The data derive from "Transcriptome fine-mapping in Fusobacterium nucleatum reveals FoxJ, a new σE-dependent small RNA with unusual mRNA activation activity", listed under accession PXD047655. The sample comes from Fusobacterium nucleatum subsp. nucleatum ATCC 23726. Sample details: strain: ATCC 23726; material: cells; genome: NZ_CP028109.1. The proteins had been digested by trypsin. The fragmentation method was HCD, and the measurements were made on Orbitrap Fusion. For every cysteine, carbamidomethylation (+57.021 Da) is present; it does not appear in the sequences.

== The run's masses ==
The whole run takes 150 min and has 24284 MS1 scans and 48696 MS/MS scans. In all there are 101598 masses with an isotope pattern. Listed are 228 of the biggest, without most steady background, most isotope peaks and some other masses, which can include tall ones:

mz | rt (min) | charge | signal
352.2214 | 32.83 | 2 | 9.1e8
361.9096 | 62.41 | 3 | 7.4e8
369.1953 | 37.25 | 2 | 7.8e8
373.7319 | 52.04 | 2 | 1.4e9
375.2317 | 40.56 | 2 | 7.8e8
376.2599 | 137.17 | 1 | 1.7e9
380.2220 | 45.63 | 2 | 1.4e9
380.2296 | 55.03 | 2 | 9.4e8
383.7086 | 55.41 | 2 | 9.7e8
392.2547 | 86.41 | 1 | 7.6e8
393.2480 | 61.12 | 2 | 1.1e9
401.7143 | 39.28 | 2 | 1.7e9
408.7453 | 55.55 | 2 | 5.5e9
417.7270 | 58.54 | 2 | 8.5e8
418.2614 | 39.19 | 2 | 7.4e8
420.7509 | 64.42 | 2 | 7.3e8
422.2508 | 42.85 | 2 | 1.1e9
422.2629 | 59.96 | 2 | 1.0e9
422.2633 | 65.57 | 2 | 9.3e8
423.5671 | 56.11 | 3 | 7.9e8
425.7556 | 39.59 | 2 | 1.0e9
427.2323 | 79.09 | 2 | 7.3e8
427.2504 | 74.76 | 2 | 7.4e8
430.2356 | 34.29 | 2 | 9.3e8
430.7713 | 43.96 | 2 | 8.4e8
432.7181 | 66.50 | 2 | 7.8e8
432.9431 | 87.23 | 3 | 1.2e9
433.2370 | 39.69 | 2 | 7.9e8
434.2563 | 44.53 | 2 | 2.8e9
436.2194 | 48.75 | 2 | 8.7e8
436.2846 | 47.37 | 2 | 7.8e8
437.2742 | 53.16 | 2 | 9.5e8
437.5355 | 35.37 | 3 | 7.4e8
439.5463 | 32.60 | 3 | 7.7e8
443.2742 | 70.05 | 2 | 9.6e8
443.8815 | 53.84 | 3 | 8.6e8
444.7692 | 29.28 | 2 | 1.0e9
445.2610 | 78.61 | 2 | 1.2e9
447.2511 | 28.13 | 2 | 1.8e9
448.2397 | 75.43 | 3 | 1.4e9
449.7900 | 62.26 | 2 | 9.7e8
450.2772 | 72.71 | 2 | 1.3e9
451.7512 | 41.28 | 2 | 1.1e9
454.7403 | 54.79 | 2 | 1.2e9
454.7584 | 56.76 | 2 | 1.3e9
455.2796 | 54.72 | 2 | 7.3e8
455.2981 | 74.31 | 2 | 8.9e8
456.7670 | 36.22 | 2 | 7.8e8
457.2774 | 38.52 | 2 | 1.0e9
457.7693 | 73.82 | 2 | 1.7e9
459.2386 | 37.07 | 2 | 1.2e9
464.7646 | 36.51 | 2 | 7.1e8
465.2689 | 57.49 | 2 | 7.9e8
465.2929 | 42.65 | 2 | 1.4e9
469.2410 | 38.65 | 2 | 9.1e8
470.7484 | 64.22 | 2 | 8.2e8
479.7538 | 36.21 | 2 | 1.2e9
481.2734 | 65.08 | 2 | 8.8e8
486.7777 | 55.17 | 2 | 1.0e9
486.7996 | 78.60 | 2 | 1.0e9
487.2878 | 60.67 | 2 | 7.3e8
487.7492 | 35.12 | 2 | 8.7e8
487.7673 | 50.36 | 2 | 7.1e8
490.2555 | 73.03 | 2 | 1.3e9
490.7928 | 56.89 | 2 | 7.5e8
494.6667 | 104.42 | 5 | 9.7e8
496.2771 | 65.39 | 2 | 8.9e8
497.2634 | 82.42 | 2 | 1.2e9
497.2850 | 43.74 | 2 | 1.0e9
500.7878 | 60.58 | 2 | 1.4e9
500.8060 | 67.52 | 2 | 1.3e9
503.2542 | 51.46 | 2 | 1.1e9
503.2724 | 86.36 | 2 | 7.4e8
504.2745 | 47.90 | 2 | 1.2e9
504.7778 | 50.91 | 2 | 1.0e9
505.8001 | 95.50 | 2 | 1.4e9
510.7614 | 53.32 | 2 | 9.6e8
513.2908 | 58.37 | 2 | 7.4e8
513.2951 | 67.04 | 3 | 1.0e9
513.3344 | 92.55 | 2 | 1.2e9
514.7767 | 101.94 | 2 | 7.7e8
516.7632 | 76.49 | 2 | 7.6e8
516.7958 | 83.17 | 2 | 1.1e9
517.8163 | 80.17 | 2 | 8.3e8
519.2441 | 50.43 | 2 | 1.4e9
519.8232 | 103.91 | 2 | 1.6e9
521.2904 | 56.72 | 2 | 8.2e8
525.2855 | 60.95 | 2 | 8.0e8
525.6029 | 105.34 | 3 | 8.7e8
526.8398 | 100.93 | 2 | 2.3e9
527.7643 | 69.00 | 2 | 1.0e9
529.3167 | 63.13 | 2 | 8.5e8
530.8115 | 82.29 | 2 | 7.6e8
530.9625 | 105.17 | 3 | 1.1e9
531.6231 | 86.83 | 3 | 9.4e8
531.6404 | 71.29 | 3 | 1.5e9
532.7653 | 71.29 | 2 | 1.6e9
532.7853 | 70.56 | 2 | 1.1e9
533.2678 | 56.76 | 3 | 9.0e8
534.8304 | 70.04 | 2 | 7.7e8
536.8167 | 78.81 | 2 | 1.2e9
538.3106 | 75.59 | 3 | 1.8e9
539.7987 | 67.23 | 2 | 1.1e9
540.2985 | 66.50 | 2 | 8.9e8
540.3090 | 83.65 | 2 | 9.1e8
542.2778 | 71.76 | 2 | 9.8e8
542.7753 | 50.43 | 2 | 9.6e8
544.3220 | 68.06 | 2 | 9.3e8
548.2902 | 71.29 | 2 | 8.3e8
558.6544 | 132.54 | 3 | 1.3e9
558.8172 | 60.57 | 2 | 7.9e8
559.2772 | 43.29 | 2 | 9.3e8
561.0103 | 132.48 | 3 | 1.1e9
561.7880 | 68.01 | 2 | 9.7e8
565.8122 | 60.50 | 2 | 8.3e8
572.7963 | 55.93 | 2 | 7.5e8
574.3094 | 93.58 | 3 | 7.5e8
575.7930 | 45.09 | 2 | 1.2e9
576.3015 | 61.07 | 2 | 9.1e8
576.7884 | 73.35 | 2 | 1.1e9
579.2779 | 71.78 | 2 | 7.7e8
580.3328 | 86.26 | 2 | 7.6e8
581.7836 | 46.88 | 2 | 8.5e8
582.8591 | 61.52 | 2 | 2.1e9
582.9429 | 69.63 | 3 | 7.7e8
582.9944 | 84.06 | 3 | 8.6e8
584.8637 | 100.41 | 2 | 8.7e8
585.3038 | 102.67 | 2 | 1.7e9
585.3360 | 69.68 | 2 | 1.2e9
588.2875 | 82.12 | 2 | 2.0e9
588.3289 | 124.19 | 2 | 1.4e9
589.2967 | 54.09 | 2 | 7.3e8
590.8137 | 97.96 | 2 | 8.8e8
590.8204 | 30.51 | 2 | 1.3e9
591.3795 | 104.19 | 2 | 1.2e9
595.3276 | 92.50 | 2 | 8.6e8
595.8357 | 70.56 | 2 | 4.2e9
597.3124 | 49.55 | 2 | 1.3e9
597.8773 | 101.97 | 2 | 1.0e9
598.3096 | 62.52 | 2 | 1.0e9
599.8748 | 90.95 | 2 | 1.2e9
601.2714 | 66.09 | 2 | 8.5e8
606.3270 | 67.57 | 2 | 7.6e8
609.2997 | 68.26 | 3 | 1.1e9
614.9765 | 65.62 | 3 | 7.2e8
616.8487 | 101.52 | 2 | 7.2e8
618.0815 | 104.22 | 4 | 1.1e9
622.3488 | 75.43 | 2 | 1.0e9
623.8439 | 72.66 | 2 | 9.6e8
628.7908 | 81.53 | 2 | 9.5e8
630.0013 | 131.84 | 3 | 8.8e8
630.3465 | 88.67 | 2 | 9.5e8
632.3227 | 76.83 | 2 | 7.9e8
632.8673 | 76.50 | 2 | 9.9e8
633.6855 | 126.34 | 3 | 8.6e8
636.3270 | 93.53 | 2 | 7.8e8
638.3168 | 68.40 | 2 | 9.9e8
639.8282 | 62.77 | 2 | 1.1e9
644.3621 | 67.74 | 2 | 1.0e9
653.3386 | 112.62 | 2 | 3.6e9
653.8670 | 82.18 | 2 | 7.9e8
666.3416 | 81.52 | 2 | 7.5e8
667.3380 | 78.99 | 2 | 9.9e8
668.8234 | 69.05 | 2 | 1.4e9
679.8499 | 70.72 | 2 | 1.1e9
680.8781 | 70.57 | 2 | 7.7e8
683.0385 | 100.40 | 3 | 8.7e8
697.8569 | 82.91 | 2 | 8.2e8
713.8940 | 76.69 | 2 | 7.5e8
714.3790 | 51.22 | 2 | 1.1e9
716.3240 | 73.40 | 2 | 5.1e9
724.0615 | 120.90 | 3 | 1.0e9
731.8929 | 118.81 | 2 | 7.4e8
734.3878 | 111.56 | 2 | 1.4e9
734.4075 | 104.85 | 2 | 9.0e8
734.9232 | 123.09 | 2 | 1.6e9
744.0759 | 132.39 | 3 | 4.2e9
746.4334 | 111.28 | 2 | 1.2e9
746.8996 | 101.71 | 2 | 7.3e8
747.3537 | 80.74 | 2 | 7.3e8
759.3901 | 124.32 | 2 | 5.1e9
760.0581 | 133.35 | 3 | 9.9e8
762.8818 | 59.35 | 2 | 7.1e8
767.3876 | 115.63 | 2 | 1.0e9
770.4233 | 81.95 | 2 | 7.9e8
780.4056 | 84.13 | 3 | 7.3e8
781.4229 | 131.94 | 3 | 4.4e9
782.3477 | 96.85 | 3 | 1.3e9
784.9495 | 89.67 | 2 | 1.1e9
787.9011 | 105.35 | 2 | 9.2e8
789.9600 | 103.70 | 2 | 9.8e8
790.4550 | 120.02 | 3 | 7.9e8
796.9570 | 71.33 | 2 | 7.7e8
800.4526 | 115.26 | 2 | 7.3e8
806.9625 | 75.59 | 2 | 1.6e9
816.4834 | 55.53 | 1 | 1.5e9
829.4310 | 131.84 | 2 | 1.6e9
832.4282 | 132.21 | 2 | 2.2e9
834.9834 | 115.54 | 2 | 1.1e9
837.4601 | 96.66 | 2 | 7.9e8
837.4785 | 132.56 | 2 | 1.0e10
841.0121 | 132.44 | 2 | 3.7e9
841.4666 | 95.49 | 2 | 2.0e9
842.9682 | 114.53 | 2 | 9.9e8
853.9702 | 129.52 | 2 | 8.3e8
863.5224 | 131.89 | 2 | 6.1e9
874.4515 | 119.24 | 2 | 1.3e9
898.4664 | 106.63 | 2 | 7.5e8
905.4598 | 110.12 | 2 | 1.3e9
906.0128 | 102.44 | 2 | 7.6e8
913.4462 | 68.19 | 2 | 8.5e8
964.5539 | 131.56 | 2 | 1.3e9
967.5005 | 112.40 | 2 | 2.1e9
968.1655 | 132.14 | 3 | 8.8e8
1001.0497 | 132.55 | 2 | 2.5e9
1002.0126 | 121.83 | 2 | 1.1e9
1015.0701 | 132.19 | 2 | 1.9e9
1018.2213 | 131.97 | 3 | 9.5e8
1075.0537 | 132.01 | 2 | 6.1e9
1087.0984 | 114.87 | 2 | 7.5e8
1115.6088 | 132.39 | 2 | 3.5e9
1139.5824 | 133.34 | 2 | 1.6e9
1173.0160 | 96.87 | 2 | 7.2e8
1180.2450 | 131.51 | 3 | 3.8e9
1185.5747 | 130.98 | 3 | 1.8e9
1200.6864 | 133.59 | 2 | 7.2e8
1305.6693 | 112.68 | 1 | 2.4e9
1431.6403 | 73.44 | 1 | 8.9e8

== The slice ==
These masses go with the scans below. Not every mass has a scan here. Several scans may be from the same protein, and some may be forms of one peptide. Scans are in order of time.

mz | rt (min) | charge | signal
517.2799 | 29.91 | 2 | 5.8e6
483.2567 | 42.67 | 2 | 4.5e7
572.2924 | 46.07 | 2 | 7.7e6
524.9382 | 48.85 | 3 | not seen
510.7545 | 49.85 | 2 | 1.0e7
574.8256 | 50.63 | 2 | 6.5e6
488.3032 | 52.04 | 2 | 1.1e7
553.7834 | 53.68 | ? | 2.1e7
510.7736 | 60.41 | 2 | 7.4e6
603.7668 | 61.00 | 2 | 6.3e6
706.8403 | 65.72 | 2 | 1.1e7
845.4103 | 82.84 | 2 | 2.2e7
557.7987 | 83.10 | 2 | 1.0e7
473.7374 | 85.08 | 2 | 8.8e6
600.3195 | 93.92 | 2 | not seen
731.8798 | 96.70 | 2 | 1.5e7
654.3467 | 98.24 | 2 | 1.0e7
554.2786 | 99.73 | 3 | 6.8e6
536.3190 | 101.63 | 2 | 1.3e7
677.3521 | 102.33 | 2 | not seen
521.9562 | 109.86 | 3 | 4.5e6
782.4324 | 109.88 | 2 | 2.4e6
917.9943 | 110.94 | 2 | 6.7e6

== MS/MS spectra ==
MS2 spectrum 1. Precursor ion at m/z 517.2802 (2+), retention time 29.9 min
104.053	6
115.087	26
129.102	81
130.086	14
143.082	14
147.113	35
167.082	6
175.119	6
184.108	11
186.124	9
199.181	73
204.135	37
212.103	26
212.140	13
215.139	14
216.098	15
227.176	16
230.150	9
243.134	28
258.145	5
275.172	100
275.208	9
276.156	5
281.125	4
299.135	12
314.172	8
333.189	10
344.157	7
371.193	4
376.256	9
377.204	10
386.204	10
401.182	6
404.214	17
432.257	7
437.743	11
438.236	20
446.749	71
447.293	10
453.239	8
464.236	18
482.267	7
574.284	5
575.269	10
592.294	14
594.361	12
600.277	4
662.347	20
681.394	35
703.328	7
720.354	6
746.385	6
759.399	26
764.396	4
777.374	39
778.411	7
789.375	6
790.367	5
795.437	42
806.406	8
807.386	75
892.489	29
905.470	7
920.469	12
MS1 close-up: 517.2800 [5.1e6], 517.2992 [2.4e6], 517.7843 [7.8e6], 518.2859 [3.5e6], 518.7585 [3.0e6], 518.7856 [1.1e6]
Matched peaks:
  147.113 y1 +K
  276.156 y2 +E
  377.204 y3 +T
  464.236 y4 +S
  592.294 y5 +Q
  720.354 y6 +Q
  807.386 y7 +S
  920.469 y8 +L
  227.176 b2 +LL
  129.102 y1-H2O
  130.086 y1-NH3
  258.145 y2-H2O
  574.284 y5-H2O
  575.269 y5-NH3
  703.328 y6-NH3
  789.375 y7-H2O
  199.181 a2
  344.157 internal SQQ
Peptide candidates:
1) LLSQQSTEK (0.99)
Source protein: ABC transporter, substrate-binding protein, family 5 (HMPREF0397_0770, D5RC35)
Likely co-fragmented peptide: AAPNSFATKK, 2+, precursor 517.78. Ions: b2 143.082, y2 275.208, y3 376.256, y4 447.293, y5 594.361, y6 681.394, y7 795.437, y8 892.489

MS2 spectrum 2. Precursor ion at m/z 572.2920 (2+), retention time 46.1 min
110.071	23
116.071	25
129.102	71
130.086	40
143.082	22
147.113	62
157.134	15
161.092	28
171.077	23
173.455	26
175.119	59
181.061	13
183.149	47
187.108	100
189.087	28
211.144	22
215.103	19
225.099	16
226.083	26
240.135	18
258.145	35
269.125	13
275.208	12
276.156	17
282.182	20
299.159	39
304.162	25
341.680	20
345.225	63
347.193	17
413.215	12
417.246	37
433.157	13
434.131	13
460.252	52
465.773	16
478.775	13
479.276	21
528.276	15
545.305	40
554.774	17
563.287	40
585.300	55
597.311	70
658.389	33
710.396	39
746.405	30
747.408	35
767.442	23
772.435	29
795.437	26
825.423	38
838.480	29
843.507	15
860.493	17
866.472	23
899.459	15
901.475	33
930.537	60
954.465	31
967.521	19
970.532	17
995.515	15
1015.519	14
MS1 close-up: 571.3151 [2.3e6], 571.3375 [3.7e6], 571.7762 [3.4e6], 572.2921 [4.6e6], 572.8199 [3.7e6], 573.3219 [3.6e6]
Matched peaks:
  175.119 y1 +R
  304.162 y2 +E
  417.246 y3 +I
  545.305 y4 +Q
  658.389 y5 +L
  772.435 y6 +N
  901.475 y7 +E
  1015.519 y8 +N
  528.276 y4-NH3
  225.099 b2-H2O
  226.083 b2-NH3
  563.287 parent-H2O++
Peptide candidates:
1) QNENLQIER (0.99)
Source protein: ATPase (HMPREF0397_1698, D5RER3)
Likely co-fragmented peptide: ERGLEPLAEK, 2+, precursor 571.31. Ions: y1 147.113, y2 276.156, y3 347.193, b5 585.300, b7 795.437, b8 866.472, b9 995.515

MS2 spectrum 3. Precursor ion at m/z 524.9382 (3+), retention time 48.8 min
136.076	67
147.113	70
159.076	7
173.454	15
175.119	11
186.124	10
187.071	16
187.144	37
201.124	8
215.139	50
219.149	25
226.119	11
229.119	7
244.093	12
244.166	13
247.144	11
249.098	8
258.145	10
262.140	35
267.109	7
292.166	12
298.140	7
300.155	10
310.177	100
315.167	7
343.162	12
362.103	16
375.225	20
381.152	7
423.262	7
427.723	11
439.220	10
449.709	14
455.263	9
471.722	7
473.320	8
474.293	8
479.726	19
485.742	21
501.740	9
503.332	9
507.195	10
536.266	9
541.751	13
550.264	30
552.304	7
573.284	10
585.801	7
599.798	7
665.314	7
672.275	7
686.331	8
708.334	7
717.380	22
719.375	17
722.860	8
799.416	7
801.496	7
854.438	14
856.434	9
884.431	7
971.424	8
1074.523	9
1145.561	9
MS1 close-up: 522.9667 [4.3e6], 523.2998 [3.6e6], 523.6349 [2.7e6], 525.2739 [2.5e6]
Matched peaks:
  147.113 y1 +K
  262.140 y2 +D
  375.225 y3 +L
  474.293 y4 +V
  717.380 y6 +NE
  854.438 y7 +H
  427.723 y7++
  1074.523 y9 +GY
  1145.561 y10 +A
  573.284 y10++
  722.860 y13++ +GEL
  186.124 b2 +KG
  315.167 b3 +E
  719.375 b7
  856.434 b8 +H
  485.742 b9++ +N
  550.264 b10++ +E
  599.798 b11++ +V
  298.140 b3-NH3
  541.751 b10-NH3++
  159.076 internal GE-CO
  187.071 internal GE
  201.124 internal EV-CO
  229.119 internal EV
  244.093 internal NE
  300.155 internal GEL
  343.162 internal NEV
  381.152 internal HNE
  136.076 imm. Y
Peptide candidates:
1) KGELAGYHNEVLDK (0.99)
Source protein: ABC transporter, substrate-binding protein, family 5 (HMPREF0397_0770, D5RC35)

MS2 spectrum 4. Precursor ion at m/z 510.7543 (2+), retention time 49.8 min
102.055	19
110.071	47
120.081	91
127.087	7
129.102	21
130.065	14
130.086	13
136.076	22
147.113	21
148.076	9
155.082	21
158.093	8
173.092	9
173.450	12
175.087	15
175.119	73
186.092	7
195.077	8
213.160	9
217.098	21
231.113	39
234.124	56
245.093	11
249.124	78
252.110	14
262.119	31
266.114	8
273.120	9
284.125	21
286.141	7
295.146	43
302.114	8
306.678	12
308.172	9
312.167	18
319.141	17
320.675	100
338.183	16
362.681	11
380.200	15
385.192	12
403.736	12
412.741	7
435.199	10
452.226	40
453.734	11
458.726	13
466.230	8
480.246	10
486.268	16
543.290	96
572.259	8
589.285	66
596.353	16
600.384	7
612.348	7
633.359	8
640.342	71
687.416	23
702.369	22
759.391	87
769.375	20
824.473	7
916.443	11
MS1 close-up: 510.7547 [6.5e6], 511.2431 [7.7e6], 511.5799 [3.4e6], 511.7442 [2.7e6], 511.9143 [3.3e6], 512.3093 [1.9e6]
Matched peaks:
  175.119 y1 +R
  338.183 y2 +Y
  452.226 y3 +N
  589.285 y4 +H
  295.146 y4++
  702.369 y5 +L
  759.391 y6 +G
  380.200 y6++
  453.734 y7++ +F
  262.119 b2 +NF
  319.141 b3 +G
  158.093 y1-NH3
  435.199 y3-NH3
  572.259 y4-NH3
  245.093 b2-NH3
  302.114 b3-NH3
  234.124 a2
  252.110 internal HN
  308.172 internal GLH
  110.071 imm. H
  120.081 imm. F
  136.076 imm. Y
Peptide candidates:
1) NFGLHNYR (0.99)
Source protein: ABC transporter, substrate-binding protein, family 5 (HMPREF0397_0770, D5RC35)

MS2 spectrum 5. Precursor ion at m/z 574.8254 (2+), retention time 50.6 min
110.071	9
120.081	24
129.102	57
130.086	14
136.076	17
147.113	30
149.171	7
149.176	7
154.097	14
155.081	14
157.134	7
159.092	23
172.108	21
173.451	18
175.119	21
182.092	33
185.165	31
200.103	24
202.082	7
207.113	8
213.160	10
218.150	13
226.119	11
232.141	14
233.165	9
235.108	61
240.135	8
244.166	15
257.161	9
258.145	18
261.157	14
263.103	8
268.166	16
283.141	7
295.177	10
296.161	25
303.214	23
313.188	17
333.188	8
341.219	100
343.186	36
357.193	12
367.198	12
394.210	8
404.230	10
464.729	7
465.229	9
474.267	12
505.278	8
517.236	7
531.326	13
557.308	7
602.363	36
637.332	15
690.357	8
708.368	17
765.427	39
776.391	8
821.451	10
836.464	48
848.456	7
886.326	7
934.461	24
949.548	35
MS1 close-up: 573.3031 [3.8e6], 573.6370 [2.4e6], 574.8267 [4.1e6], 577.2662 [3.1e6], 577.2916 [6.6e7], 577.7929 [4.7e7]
Matched peaks:
  147.113 y1 +K
  303.214 y2 +R
  531.326 y4 +ID
  602.363 y5 +A
  765.427 y6 +Y
  836.464 y7 +A
  949.548 y8 +I
  200.103 b2 +QA
  313.188 b3 +I
  129.102 y1-H2O
  130.086 y1-NH3
  182.092 b2-H2O
  295.177 b3-H2O
  296.161 b3-NH3
  367.198 b4-NH3
  172.108 a2
  136.076 imm. Y
Peptide candidates:
1) QAIAYAIDRK (0.99)
Source protein: ABC transporter, substrate-binding protein, family 5 (HMPREF0397_0770, D5RC35)

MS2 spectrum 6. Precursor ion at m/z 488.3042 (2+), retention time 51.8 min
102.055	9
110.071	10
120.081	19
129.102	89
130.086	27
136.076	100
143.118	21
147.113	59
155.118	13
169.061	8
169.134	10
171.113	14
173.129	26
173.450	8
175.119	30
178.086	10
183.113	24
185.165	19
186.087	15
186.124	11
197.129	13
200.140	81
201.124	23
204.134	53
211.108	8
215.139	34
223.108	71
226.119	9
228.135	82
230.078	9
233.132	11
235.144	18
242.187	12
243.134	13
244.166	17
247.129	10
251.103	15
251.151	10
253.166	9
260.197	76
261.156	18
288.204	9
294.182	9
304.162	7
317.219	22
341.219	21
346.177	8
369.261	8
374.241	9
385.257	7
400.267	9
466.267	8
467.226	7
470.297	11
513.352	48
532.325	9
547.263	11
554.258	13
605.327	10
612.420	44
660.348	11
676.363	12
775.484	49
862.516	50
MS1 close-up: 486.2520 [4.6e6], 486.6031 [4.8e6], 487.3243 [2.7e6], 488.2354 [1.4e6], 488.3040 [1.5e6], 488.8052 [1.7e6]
Matched peaks:
  147.113 y1 +K
  244.166 y2 +P
  400.267 y3 +R
  513.352 y4 +I
  612.420 y5 +V
  775.484 y6 +Y
  862.516 y7 +S
  201.124 b2 +LS
  129.102 y1-H2O
  130.086 y1-NH3
  183.113 b2-H2O
  346.177 b3-H2O
  173.129 a2
  369.261 internal VIR
  532.325 internal YVIR
  136.076 imm. Y
Peptide candidates:
1) LSYVIRPK (0.99)
Source protein: ABC transporter, substrate-binding protein, family 5 (HMPREF0397_0770, D5RC35)

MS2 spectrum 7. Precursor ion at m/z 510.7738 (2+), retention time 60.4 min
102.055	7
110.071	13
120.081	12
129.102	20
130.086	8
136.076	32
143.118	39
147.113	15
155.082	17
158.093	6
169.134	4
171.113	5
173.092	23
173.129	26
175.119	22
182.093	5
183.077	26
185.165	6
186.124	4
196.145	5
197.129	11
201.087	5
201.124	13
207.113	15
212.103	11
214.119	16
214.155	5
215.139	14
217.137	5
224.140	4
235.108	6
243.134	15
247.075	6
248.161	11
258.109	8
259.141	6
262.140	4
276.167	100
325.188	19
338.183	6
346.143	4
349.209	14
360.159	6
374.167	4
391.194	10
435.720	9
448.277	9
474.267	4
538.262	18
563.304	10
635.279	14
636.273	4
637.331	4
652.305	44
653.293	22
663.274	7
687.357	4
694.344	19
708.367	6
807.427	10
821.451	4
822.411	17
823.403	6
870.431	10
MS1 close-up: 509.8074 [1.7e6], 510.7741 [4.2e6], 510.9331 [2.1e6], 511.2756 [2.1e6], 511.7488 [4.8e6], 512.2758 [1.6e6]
Compared with scan 5, this peptide measures about 128.10 Da lighter. Shifted by that mass: that scan's y5 to 474.267 (y4 here), y6 to 637.331 (y5 here), y7 to 708.367 (y6 here), y8 to 821.451 (y7 here).
Matched peaks:
  175.119 y1 +R
  474.267 y4 +AID
  637.331 y5 +Y
  708.367 y6 +A
  821.451 y7 +I
  158.093 y1-NH3
  182.093 b2-H2O
  183.077 b2-NH3
  136.076 imm. Y
Peptide candidates:
1) QAIAYAIDR (0.90)
Source protein: ABC transporter, substrate-binding protein, family 5 (HMPREF0397_0770, D5RC35)
Likely co-fragmented peptide: EAGINFDTR, 2+, precursor 511.75. Ions: b2 201.087, b3 258.109, y2 276.167, y3 391.194, y4 538.262, y5 652.305, y7 822.411

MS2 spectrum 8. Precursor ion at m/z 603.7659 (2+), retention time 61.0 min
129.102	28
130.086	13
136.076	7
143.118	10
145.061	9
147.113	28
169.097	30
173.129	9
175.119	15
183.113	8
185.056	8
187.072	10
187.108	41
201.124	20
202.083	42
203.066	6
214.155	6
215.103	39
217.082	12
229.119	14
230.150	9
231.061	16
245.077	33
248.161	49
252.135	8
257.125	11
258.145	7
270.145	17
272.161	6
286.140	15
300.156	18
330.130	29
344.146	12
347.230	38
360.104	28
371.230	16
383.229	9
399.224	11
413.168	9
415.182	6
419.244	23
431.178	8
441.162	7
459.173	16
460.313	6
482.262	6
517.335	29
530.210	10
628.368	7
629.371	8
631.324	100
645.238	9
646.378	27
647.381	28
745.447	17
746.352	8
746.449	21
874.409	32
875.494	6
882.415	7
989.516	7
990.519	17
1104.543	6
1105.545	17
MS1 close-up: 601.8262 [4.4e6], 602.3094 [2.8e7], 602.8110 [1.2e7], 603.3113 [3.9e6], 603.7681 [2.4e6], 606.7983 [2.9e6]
Matched peaks:
  175.119 y1 +R
  419.244 y3 +ML
  631.324 y5 +PD
  746.352 y6 +D
  874.409 y8 +GA
  145.061 b2 +SG
  202.083 b3 +G
Peptide candidates:
1) SGGMGADPDMLR (0.99)
Source protein: ABC transporter, substrate-binding protein, family 5 (HMPREF0397_0770, D5RC35)
Likely co-fragmented peptide: VDDEVEGIVTK, 2+, precursor 602.31. Ions: y1 147.113, b2 215.103, y2 248.161, b3 330.130, y3 347.230, b4 459.173, y4 460.313, y5 517.335, y6 646.378, y7 745.447, y9 989.516, y10 1104.543

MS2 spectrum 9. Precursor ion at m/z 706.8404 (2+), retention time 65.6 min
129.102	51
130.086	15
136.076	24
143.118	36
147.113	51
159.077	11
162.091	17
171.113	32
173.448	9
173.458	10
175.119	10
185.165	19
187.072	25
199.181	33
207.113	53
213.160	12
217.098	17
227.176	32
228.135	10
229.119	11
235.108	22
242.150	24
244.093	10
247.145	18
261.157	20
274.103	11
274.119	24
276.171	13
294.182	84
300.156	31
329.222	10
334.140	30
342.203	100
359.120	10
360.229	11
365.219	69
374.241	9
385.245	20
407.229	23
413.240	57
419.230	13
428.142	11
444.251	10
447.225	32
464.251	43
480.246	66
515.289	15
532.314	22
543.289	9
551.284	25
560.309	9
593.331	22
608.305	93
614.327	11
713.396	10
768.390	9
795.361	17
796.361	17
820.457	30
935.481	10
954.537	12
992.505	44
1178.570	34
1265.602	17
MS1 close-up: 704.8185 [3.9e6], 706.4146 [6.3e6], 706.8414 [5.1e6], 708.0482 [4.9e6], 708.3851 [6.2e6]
Matched peaks:
  147.113 y1 +K
  407.229 y3 +PY
  464.251 y4 +G
  551.284 y5 +S
  608.305 y6 +G
  820.457 y8 +IV
  935.481 y9 +D
  992.505 y10 +G
  1178.570 y12 +GE
  1265.602 y13 +S
  235.108 b2 +FS
  129.102 y1-H2O
  130.086 y1-NH3
  447.225 y4-NH3
  217.098 b2-H2O
  274.119 b3-H2O
  207.113 a2
  244.093 internal GEG
  274.103 internal SGE
  359.120 internal GEGD
  136.076 imm. Y
Peptide candidates:
1) FSGEGDIVGSGPYK (0.99)
Source protein: ABC transporter, substrate-binding protein, family 5 (HMPREF0397_0770, D5RC35)

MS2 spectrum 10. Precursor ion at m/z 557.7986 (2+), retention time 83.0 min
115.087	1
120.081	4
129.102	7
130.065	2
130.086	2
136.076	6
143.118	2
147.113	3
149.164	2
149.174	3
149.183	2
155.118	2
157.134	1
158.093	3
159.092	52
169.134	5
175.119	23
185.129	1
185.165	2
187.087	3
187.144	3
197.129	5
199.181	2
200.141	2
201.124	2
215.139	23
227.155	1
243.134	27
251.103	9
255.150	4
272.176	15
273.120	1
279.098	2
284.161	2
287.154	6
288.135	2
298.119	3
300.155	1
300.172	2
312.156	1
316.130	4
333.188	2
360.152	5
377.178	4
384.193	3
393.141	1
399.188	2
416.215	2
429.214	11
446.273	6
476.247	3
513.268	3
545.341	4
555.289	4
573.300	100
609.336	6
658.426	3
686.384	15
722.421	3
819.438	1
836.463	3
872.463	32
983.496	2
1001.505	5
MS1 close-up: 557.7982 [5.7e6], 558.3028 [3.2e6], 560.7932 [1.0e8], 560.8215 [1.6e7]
Matched peaks:
  175.119 y1 +R
  377.178 y3 +SD
  476.247 y4 +V
  573.300 y5 +P
  287.154 y5++
  686.384 y6 +I
  872.463 y7 +W
  1001.505 y8 +E
  243.134 b2 +IE
  429.214 b3 +W
  158.093 y1-NH3
  273.120 y2-NH3
  360.152 y3-NH3
  555.289 y5-H2O
  983.496 y8-H2O
  215.139 a2
  169.134 internal PV-CO
  197.129 internal PV
  272.176 internal WI-CO
  284.161 internal PVS
  288.135 internal EW-CO
  298.119 internal EW-H2O
  300.172 internal WI
  316.130 internal EW
  399.188 internal PVSD
  159.092 imm. W
Peptide candidates:
1) IEWIPVSDR (0.99)
Source protein: ABC transporter, substrate-binding protein, family 5 (HMPREF0397_0770, D5RC35)

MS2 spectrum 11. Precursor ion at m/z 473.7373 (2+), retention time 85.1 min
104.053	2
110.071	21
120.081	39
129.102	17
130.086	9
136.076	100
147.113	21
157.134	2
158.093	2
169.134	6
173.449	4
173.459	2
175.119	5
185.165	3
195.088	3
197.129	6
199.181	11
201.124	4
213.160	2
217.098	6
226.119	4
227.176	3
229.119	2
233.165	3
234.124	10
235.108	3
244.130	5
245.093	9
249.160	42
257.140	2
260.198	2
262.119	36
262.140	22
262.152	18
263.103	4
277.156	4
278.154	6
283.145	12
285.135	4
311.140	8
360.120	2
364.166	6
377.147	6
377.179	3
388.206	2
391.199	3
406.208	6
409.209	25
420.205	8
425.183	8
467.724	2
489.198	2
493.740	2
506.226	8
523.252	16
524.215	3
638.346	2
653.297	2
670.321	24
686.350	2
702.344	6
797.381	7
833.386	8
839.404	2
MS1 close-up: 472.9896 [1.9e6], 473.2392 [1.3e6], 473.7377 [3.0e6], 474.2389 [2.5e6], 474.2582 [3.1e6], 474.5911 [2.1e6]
Matched peaks:
  147.113 y1 +K
  262.140 y2 +D
  409.209 y3 +F
  523.252 y4 +N
  670.321 y5 +F
  833.386 y6 +Y
  277.156 b2 +LY
  129.102 y1-H2O
  130.086 y1-NH3
  244.130 y2-H2O
  391.199 y3-H2O
  506.226 y4-NH3
  653.297 y5-NH3
  249.160 a2
  234.124 internal FN-CO
  235.108 internal FD-CO
  262.119 internal FN
  263.103 internal FD
  283.145 internal YF-CO
  311.140 internal YF
  377.147 internal NFD
  425.183 internal YFN
  524.215 internal FNFD
  120.081 imm. F
  136.076 imm. Y
Peptide candidates:
1) LYFNFDK (0.99)
Source protein: ABC transporter, substrate-binding protein, family 5 (HMPREF0397_0770, D5RC35)

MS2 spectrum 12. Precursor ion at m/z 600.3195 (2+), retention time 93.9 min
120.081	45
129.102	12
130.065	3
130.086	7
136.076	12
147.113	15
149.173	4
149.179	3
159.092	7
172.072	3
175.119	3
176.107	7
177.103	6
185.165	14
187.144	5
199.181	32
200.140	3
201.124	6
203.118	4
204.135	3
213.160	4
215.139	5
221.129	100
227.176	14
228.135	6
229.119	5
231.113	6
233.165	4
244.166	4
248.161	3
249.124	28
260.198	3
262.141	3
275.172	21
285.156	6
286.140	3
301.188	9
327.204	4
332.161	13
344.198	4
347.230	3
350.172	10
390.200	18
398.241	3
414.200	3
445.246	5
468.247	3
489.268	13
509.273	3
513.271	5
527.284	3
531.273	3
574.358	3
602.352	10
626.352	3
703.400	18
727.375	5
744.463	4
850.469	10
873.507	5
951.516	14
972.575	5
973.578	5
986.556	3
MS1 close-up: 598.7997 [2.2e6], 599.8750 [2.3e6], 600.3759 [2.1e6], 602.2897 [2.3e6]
Matched peaks:
  147.113 y1 +K
  275.172 y3 +GA
  390.200 y4 +D
  489.268 y5 +V
  602.352 y6 +L
  703.400 y7 +T
  850.469 y8 +F
  951.516 y9 +T
  249.124 b2 +TF
  350.172 b3 +T
  129.102 y1-H2O
  130.086 y1-NH3
  200.140 y2-H2O
  201.124 y2-NH3
  231.113 b2-H2O
  332.161 b3-H2O
  221.129 a2
  185.165 internal LV-CO
  187.144 internal TL-CO
  213.160 internal LV
  215.139 internal TL
  120.081 imm. F
Peptide candidates:
1) TFTFTLVDGAK (0.99)
Source protein: ABC transporter, substrate-binding protein, family 5 (HMPREF0397_0770, D5RC35)

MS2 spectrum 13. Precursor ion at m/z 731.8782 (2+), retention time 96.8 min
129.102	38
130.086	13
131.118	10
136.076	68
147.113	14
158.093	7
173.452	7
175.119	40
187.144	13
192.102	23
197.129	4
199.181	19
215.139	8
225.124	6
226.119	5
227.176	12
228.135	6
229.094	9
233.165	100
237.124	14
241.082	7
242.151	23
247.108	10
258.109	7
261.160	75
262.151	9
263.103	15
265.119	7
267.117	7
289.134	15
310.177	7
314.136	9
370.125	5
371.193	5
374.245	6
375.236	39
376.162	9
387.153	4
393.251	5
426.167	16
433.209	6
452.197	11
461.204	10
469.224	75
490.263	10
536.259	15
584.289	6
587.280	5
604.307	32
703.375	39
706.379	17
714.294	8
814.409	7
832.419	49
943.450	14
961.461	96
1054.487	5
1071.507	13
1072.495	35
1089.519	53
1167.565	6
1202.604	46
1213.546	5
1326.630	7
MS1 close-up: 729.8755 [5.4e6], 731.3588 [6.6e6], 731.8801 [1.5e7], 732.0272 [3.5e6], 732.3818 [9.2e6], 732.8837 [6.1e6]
Matched peaks:
  175.119 y1 +R
  262.151 y2 +S
  375.236 y3 +L
  490.263 y4 +D
  604.307 y5 +N
  703.375 y6 +V
  832.419 y7 +E
  961.461 y8 +E
  1089.519 y9 +Q
  1202.604 y10 +L
  261.160 b2 +FL
  374.245 b3 +L
  158.093 y1-NH3
  587.280 y5-NH3
  814.409 y7-H2O
  943.450 y8-H2O
  1072.495 y9-NH3
  536.259 y9-H2O++
  1071.507 b9-NH3
  233.165 a2
  199.181 internal LL-CO
  227.176 internal LL
  242.151 internal LQ
  258.109 internal QE
  371.193 internal LQE
  387.153 internal QEE
Peptide candidates:
1) FLLQEEVNDLSR (0.99)
Source protein: ATPase (HMPREF0397_1698, D5RER3)

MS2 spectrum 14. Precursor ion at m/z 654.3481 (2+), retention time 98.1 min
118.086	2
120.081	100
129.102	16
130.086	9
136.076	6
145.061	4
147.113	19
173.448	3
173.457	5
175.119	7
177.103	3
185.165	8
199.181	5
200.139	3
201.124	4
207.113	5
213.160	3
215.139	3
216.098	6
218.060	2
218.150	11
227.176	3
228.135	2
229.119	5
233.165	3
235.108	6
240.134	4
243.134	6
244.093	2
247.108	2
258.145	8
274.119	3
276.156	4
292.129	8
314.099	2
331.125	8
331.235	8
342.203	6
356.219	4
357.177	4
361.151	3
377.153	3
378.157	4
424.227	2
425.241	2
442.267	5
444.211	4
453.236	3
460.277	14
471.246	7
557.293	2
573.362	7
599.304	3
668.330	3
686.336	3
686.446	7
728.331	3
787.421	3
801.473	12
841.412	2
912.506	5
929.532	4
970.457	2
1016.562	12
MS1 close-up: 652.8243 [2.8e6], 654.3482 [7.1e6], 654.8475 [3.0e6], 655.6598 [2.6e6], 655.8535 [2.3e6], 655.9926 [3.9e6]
Matched peaks:
  147.113 y1 +K
  218.150 y2 +A
  331.235 y3 +L
  460.277 y4 +E
  573.362 y5 +I
  686.446 y6 +L
  801.473 y7 +D
  929.532 y8 +Q
  1016.562 y9 +S
  145.061 b2 +SG
  292.129 b3 +F
  129.102 y1-H2O
  130.086 y1-NH3
  200.139 y2-H2O
  201.124 y2-NH3
  442.267 y4-H2O
  912.506 y8-NH3
  274.119 b3-H2O
  361.151 b4-H2O
  199.181 internal LI-CO
  207.113 internal FS-CO
  215.139 internal IE-CO
  216.098 internal SQ
  227.176 internal LI
  229.119 internal DL
  235.108 internal FS
  243.134 internal IE
  244.093 internal QD
  331.125 internal SQD
  342.203 internal DLI
  356.219 internal LIE
  357.177 internal QDL
  444.211 internal SQDL
  471.246 internal DLIE
  120.081 imm. F
Peptide candidates:
1) SGFSQDLIELAK (0.99)
Source protein: ATPase (HMPREF0397_1698, D5RER3)

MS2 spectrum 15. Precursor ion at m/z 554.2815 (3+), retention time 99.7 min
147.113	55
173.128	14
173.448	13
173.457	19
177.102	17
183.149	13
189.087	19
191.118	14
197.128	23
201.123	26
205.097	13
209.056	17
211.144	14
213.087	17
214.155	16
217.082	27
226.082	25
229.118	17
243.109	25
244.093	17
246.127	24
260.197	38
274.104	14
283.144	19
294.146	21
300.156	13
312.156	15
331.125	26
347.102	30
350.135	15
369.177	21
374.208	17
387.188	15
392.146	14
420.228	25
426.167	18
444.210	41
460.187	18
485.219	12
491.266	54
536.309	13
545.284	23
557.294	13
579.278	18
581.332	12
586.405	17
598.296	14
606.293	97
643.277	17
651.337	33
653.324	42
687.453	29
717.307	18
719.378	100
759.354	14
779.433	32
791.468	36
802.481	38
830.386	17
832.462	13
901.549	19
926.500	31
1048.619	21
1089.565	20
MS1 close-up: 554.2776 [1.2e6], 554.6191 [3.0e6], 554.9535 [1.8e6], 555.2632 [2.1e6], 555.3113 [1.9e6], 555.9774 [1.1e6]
Matched peaks:
  147.113 y1 +K
  260.197 y2 +L
  536.309 y4 +EF
  651.337 y5 +D
  779.433 y6 +K
  926.500 y7 +F
  1089.565 y8 +Y
  545.284 y8++
  653.324 y10++ +SE
  243.109 b2 +NQ
  226.082 b2-NH3
  392.146 internal DEF
Peptide candidates:
1) NQISEYFKDEFLK (0.99)
Source protein: ATPase (HMPREF0397_1698, D5RER3)
Likely co-fragmented peptide: ISDQISDAILDACLK, 3+, precursor 554.62. Ions: b2 201.123, y3 420.228, b4 444.210, y4 491.266, b5 557.294, y5 606.293, y6 719.378, b7 759.354, b8 830.386, y7 832.462

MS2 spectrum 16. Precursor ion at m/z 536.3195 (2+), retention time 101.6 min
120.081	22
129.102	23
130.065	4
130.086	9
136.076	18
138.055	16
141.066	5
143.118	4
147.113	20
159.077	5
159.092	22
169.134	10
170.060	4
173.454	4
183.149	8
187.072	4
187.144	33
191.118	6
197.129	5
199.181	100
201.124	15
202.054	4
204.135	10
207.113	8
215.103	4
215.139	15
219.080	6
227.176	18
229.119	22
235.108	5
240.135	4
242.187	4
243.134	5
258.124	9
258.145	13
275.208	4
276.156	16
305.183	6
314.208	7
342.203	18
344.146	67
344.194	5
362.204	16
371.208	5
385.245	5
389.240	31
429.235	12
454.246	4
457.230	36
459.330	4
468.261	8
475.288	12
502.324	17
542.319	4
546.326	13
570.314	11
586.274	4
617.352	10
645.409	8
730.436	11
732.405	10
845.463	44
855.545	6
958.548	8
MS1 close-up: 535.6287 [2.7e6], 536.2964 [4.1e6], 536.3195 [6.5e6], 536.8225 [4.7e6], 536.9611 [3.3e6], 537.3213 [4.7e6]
Matched peaks:
  147.113 y1 +K
  276.156 y2 +E
  389.240 y3 +L
  502.324 y4 +I
  617.352 y5 +D
  730.436 y6 +L
  845.463 y7 +D
  958.548 y8 +I
  227.176 b2 +LI
  342.203 b3 +D
  570.314 b5 +LD
  129.102 y1-H2O
  130.086 y1-NH3
  258.145 y2-H2O
  199.181 a2
  314.208 a3
  542.319 a5
  344.146 internal DLD
  457.230 internal IDLD
Peptide candidates:
1) LIDLDILEK (0.99)
Source protein: ATPase (HMPREF0397_1698, D5RER3)

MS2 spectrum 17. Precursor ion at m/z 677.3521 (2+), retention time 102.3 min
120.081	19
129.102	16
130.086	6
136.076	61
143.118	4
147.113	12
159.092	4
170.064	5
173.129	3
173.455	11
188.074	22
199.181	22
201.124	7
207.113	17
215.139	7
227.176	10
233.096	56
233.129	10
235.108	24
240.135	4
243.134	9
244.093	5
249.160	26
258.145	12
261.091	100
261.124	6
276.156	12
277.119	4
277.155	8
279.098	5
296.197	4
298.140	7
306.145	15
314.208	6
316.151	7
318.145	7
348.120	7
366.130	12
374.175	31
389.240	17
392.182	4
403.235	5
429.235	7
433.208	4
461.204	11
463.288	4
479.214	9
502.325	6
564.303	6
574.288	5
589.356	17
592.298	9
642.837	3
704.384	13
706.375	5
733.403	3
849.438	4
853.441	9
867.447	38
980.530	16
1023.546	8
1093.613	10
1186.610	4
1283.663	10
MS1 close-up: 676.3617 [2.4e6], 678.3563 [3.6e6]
Matched peaks:
  147.113 y1 +K
  276.156 y2 +E
  389.240 y3 +L
  502.325 y4 +L
  589.356 y5 +S
  704.384 y6 +D
  867.447 y7 +Y
  980.530 y8 +I
  1093.613 y9 +L
  261.091 b2 +ME
  374.175 b3 +L
  129.102 y1-H2O
  130.086 y1-NH3
  258.145 y2-H2O
  849.438 y7-H2O
  233.096 a2
  173.129 internal SL-CO
  199.181 internal LI-CO
  201.124 internal SL
  215.139 internal EL-CO
  227.176 internal LI
  243.134 internal EL
  249.160 internal IY-CO
  277.155 internal IY
  279.098 internal YD
  296.197 internal SLL-H2O
  298.140 internal DSL-H2O
  314.208 internal SLL
  316.151 internal DSL
  348.120 internal YDS-H2O
  366.130 internal YDS
  392.182 internal IYD
  429.235 internal DSLL
  479.214 internal IYDS
  136.076 imm. Y
Peptide candidates:
1) MELIYDSLLEK (0.99)
Source protein: ABC transporter, substrate-binding protein, family 5 (HMPREF0397_0770, D5RC35)

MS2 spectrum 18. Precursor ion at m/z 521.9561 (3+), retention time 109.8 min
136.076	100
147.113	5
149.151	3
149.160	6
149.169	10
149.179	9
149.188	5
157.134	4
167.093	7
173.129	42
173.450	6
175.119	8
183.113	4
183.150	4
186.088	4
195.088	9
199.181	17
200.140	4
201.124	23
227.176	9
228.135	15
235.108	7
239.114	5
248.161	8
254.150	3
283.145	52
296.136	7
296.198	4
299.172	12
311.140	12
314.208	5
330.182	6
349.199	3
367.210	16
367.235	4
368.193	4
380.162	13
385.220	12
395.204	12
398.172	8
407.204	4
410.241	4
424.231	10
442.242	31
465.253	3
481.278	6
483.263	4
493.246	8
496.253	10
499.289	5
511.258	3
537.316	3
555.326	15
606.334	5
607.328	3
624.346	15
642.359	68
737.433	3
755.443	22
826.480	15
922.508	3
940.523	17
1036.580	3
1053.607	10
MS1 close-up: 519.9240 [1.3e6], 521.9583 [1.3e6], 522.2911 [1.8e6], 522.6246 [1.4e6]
Matched peaks:
  147.113 y1 +K
  248.161 y2 +T
  385.220 y3 +H
  442.242 y4 +G
  555.326 y5 +I
  642.359 y6 +S
  755.443 y7 +I
  826.480 y8 +A
  940.523 y9 +N
  1053.607 y10 +L
  311.140 b2 +YF
  398.172 b3 +S
  511.258 b4 +I
  624.346 b5 +L
  922.508 b8 +NAI
  367.210 y3-H2O
  368.193 y3-NH3
  424.231 y4-H2O
  537.316 y5-H2O
  737.433 y7-H2O
  1036.580 y10-NH3
  380.162 b3-H2O
  493.246 b4-H2O
  606.334 b5-H2O
  283.145 a2
  483.263 a4
  167.093 internal GH-CO
  173.129 internal SI-CO
  183.113 internal SI-H2O
  186.088 internal NA
  195.088 internal GH
  199.181 internal IL-CO
  200.140 internal LN-CO
  201.124 internal SI
  227.176 internal IL
  228.135 internal LN
  235.108 internal FS
  239.114 internal HT
  296.136 internal GHT
  296.198 internal SIL-H2O
  299.172 internal LNA
  314.208 internal SIL
  395.204 internal SIGH
  136.076 imm. Y
Peptide candidates:
1) YFSILNAISIGHTK (0.99)
Source protein: ATPase (HMPREF0397_1698, D5RER3)

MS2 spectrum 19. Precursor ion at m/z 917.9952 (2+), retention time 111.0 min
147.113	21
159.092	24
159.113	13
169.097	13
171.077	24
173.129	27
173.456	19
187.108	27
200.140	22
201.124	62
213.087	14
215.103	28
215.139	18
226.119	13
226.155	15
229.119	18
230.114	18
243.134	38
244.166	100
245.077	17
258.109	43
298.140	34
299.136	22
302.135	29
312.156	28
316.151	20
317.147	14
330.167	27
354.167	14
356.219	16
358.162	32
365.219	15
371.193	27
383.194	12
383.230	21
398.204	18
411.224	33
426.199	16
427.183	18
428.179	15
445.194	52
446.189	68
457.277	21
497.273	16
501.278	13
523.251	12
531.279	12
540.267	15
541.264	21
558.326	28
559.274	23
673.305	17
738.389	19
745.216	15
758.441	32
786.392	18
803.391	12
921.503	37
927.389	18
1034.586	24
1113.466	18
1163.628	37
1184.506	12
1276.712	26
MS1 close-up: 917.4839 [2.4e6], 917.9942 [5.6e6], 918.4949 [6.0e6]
Matched peaks:
  147.113 y1 +K
  244.166 y2 +P
  457.277 y5 +GGV
  558.326 y6 +T
  758.441 y8 +SI
  921.503 y9 +Y
  1034.586 y10 +L
  1163.628 y11 +E
  1276.712 y12 +I
  317.147 b3 +STQ
  446.189 b4 +E
  559.274 b5 +L
  226.155 y2-H2O
  383.230 y4-NH3
  171.077 b2-H2O
  299.136 b3-H2O
  428.179 b4-H2O
  541.264 b5-H2O
  531.279 a5
  356.219 internal ELI
  371.193 internal QEL
Peptide candidates:
1) STQELIELYSITGGVPK (0.99)
Source protein: ATPase (HMPREF0397_1698, D5RER3)

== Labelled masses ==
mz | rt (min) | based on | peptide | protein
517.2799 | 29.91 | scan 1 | LLSQQSTEK | ABC transporter, substrate-binding protein, family 5 (D5RC35)
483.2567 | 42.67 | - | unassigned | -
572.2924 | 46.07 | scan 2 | QNENLQIER | ATPase (D5RER3)
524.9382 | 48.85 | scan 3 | KGELAGYHNEVLDK | ABC transporter, substrate-binding protein, family 5 (D5RC35)
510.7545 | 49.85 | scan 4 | NFGLHNYR | ABC transporter, substrate-binding protein, family 5 (D5RC35)
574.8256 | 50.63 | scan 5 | QAIAYAIDRK | ABC transporter, substrate-binding protein, family 5 (D5RC35)
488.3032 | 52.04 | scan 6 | LSYVIRPK | ABC transporter, substrate-binding protein, family 5 (D5RC35)
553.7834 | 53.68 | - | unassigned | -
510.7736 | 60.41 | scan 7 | QAIAYAIDR | ABC transporter, substrate-binding protein, family 5 (D5RC35)
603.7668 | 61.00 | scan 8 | SGGMGADPDMLR | ABC transporter, substrate-binding protein, family 5 (D5RC35)
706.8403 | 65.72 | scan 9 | FSGEGDIVGSGPYK | ABC transporter, substrate-binding protein, family 5 (D5RC35)
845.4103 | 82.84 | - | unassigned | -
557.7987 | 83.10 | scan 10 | IEWIPVSDR | ABC transporter, substrate-binding protein, family 5 (D5RC35)
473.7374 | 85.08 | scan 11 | LYFNFDK | ABC transporter, substrate-binding protein, family 5 (D5RC35)
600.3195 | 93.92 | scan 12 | TFTFTLVDGAK | ABC transporter, substrate-binding protein, family 5 (D5RC35)
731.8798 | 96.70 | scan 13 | FLLQEEVNDLSR | ATPase (D5RER3)
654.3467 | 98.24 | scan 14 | SGFSQDLIELAK | ATPase (D5RER3)
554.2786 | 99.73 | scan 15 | NQISEYFKDEFLK | ATPase (D5RER3)
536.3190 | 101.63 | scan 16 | LIDLDILEK | ATPase (D5RER3)
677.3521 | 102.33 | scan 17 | MELIYDSLLEK | ABC transporter, substrate-binding protein, family 5 (D5RC35)
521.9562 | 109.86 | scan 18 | YFSILNAISIGHTK | ATPase (D5RER3)
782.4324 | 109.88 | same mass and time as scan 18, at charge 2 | YFSILNAISIGHTK | ATPase (D5RER3)
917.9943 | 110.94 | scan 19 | STQELIELYSITGGVPK | ATPase (D5RER3)

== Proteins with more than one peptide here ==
- Scans 1, 3, 4, 5, 6, 7, 8, 9, 10, 11, 12 and 17: 12 peptides of ABC transporter, substrate-binding protein, family 5 (HMPREF0397_0770, D5RC35). These scans cover residues 64-74, 95-105, 187-200, 229-237, 270-284, 295-304, 409-420, 429-451 and 507-514 of its 515 residues.
- Scans 2, 13, 14, 15, 16, 18 and 19: 7 peptides of ATPase (HMPREF0397_1698, D5RER3). These scans cover residues 55-63, 66-78, 184-200, 232-257, 279-287 and 432-443 of its 454 residues.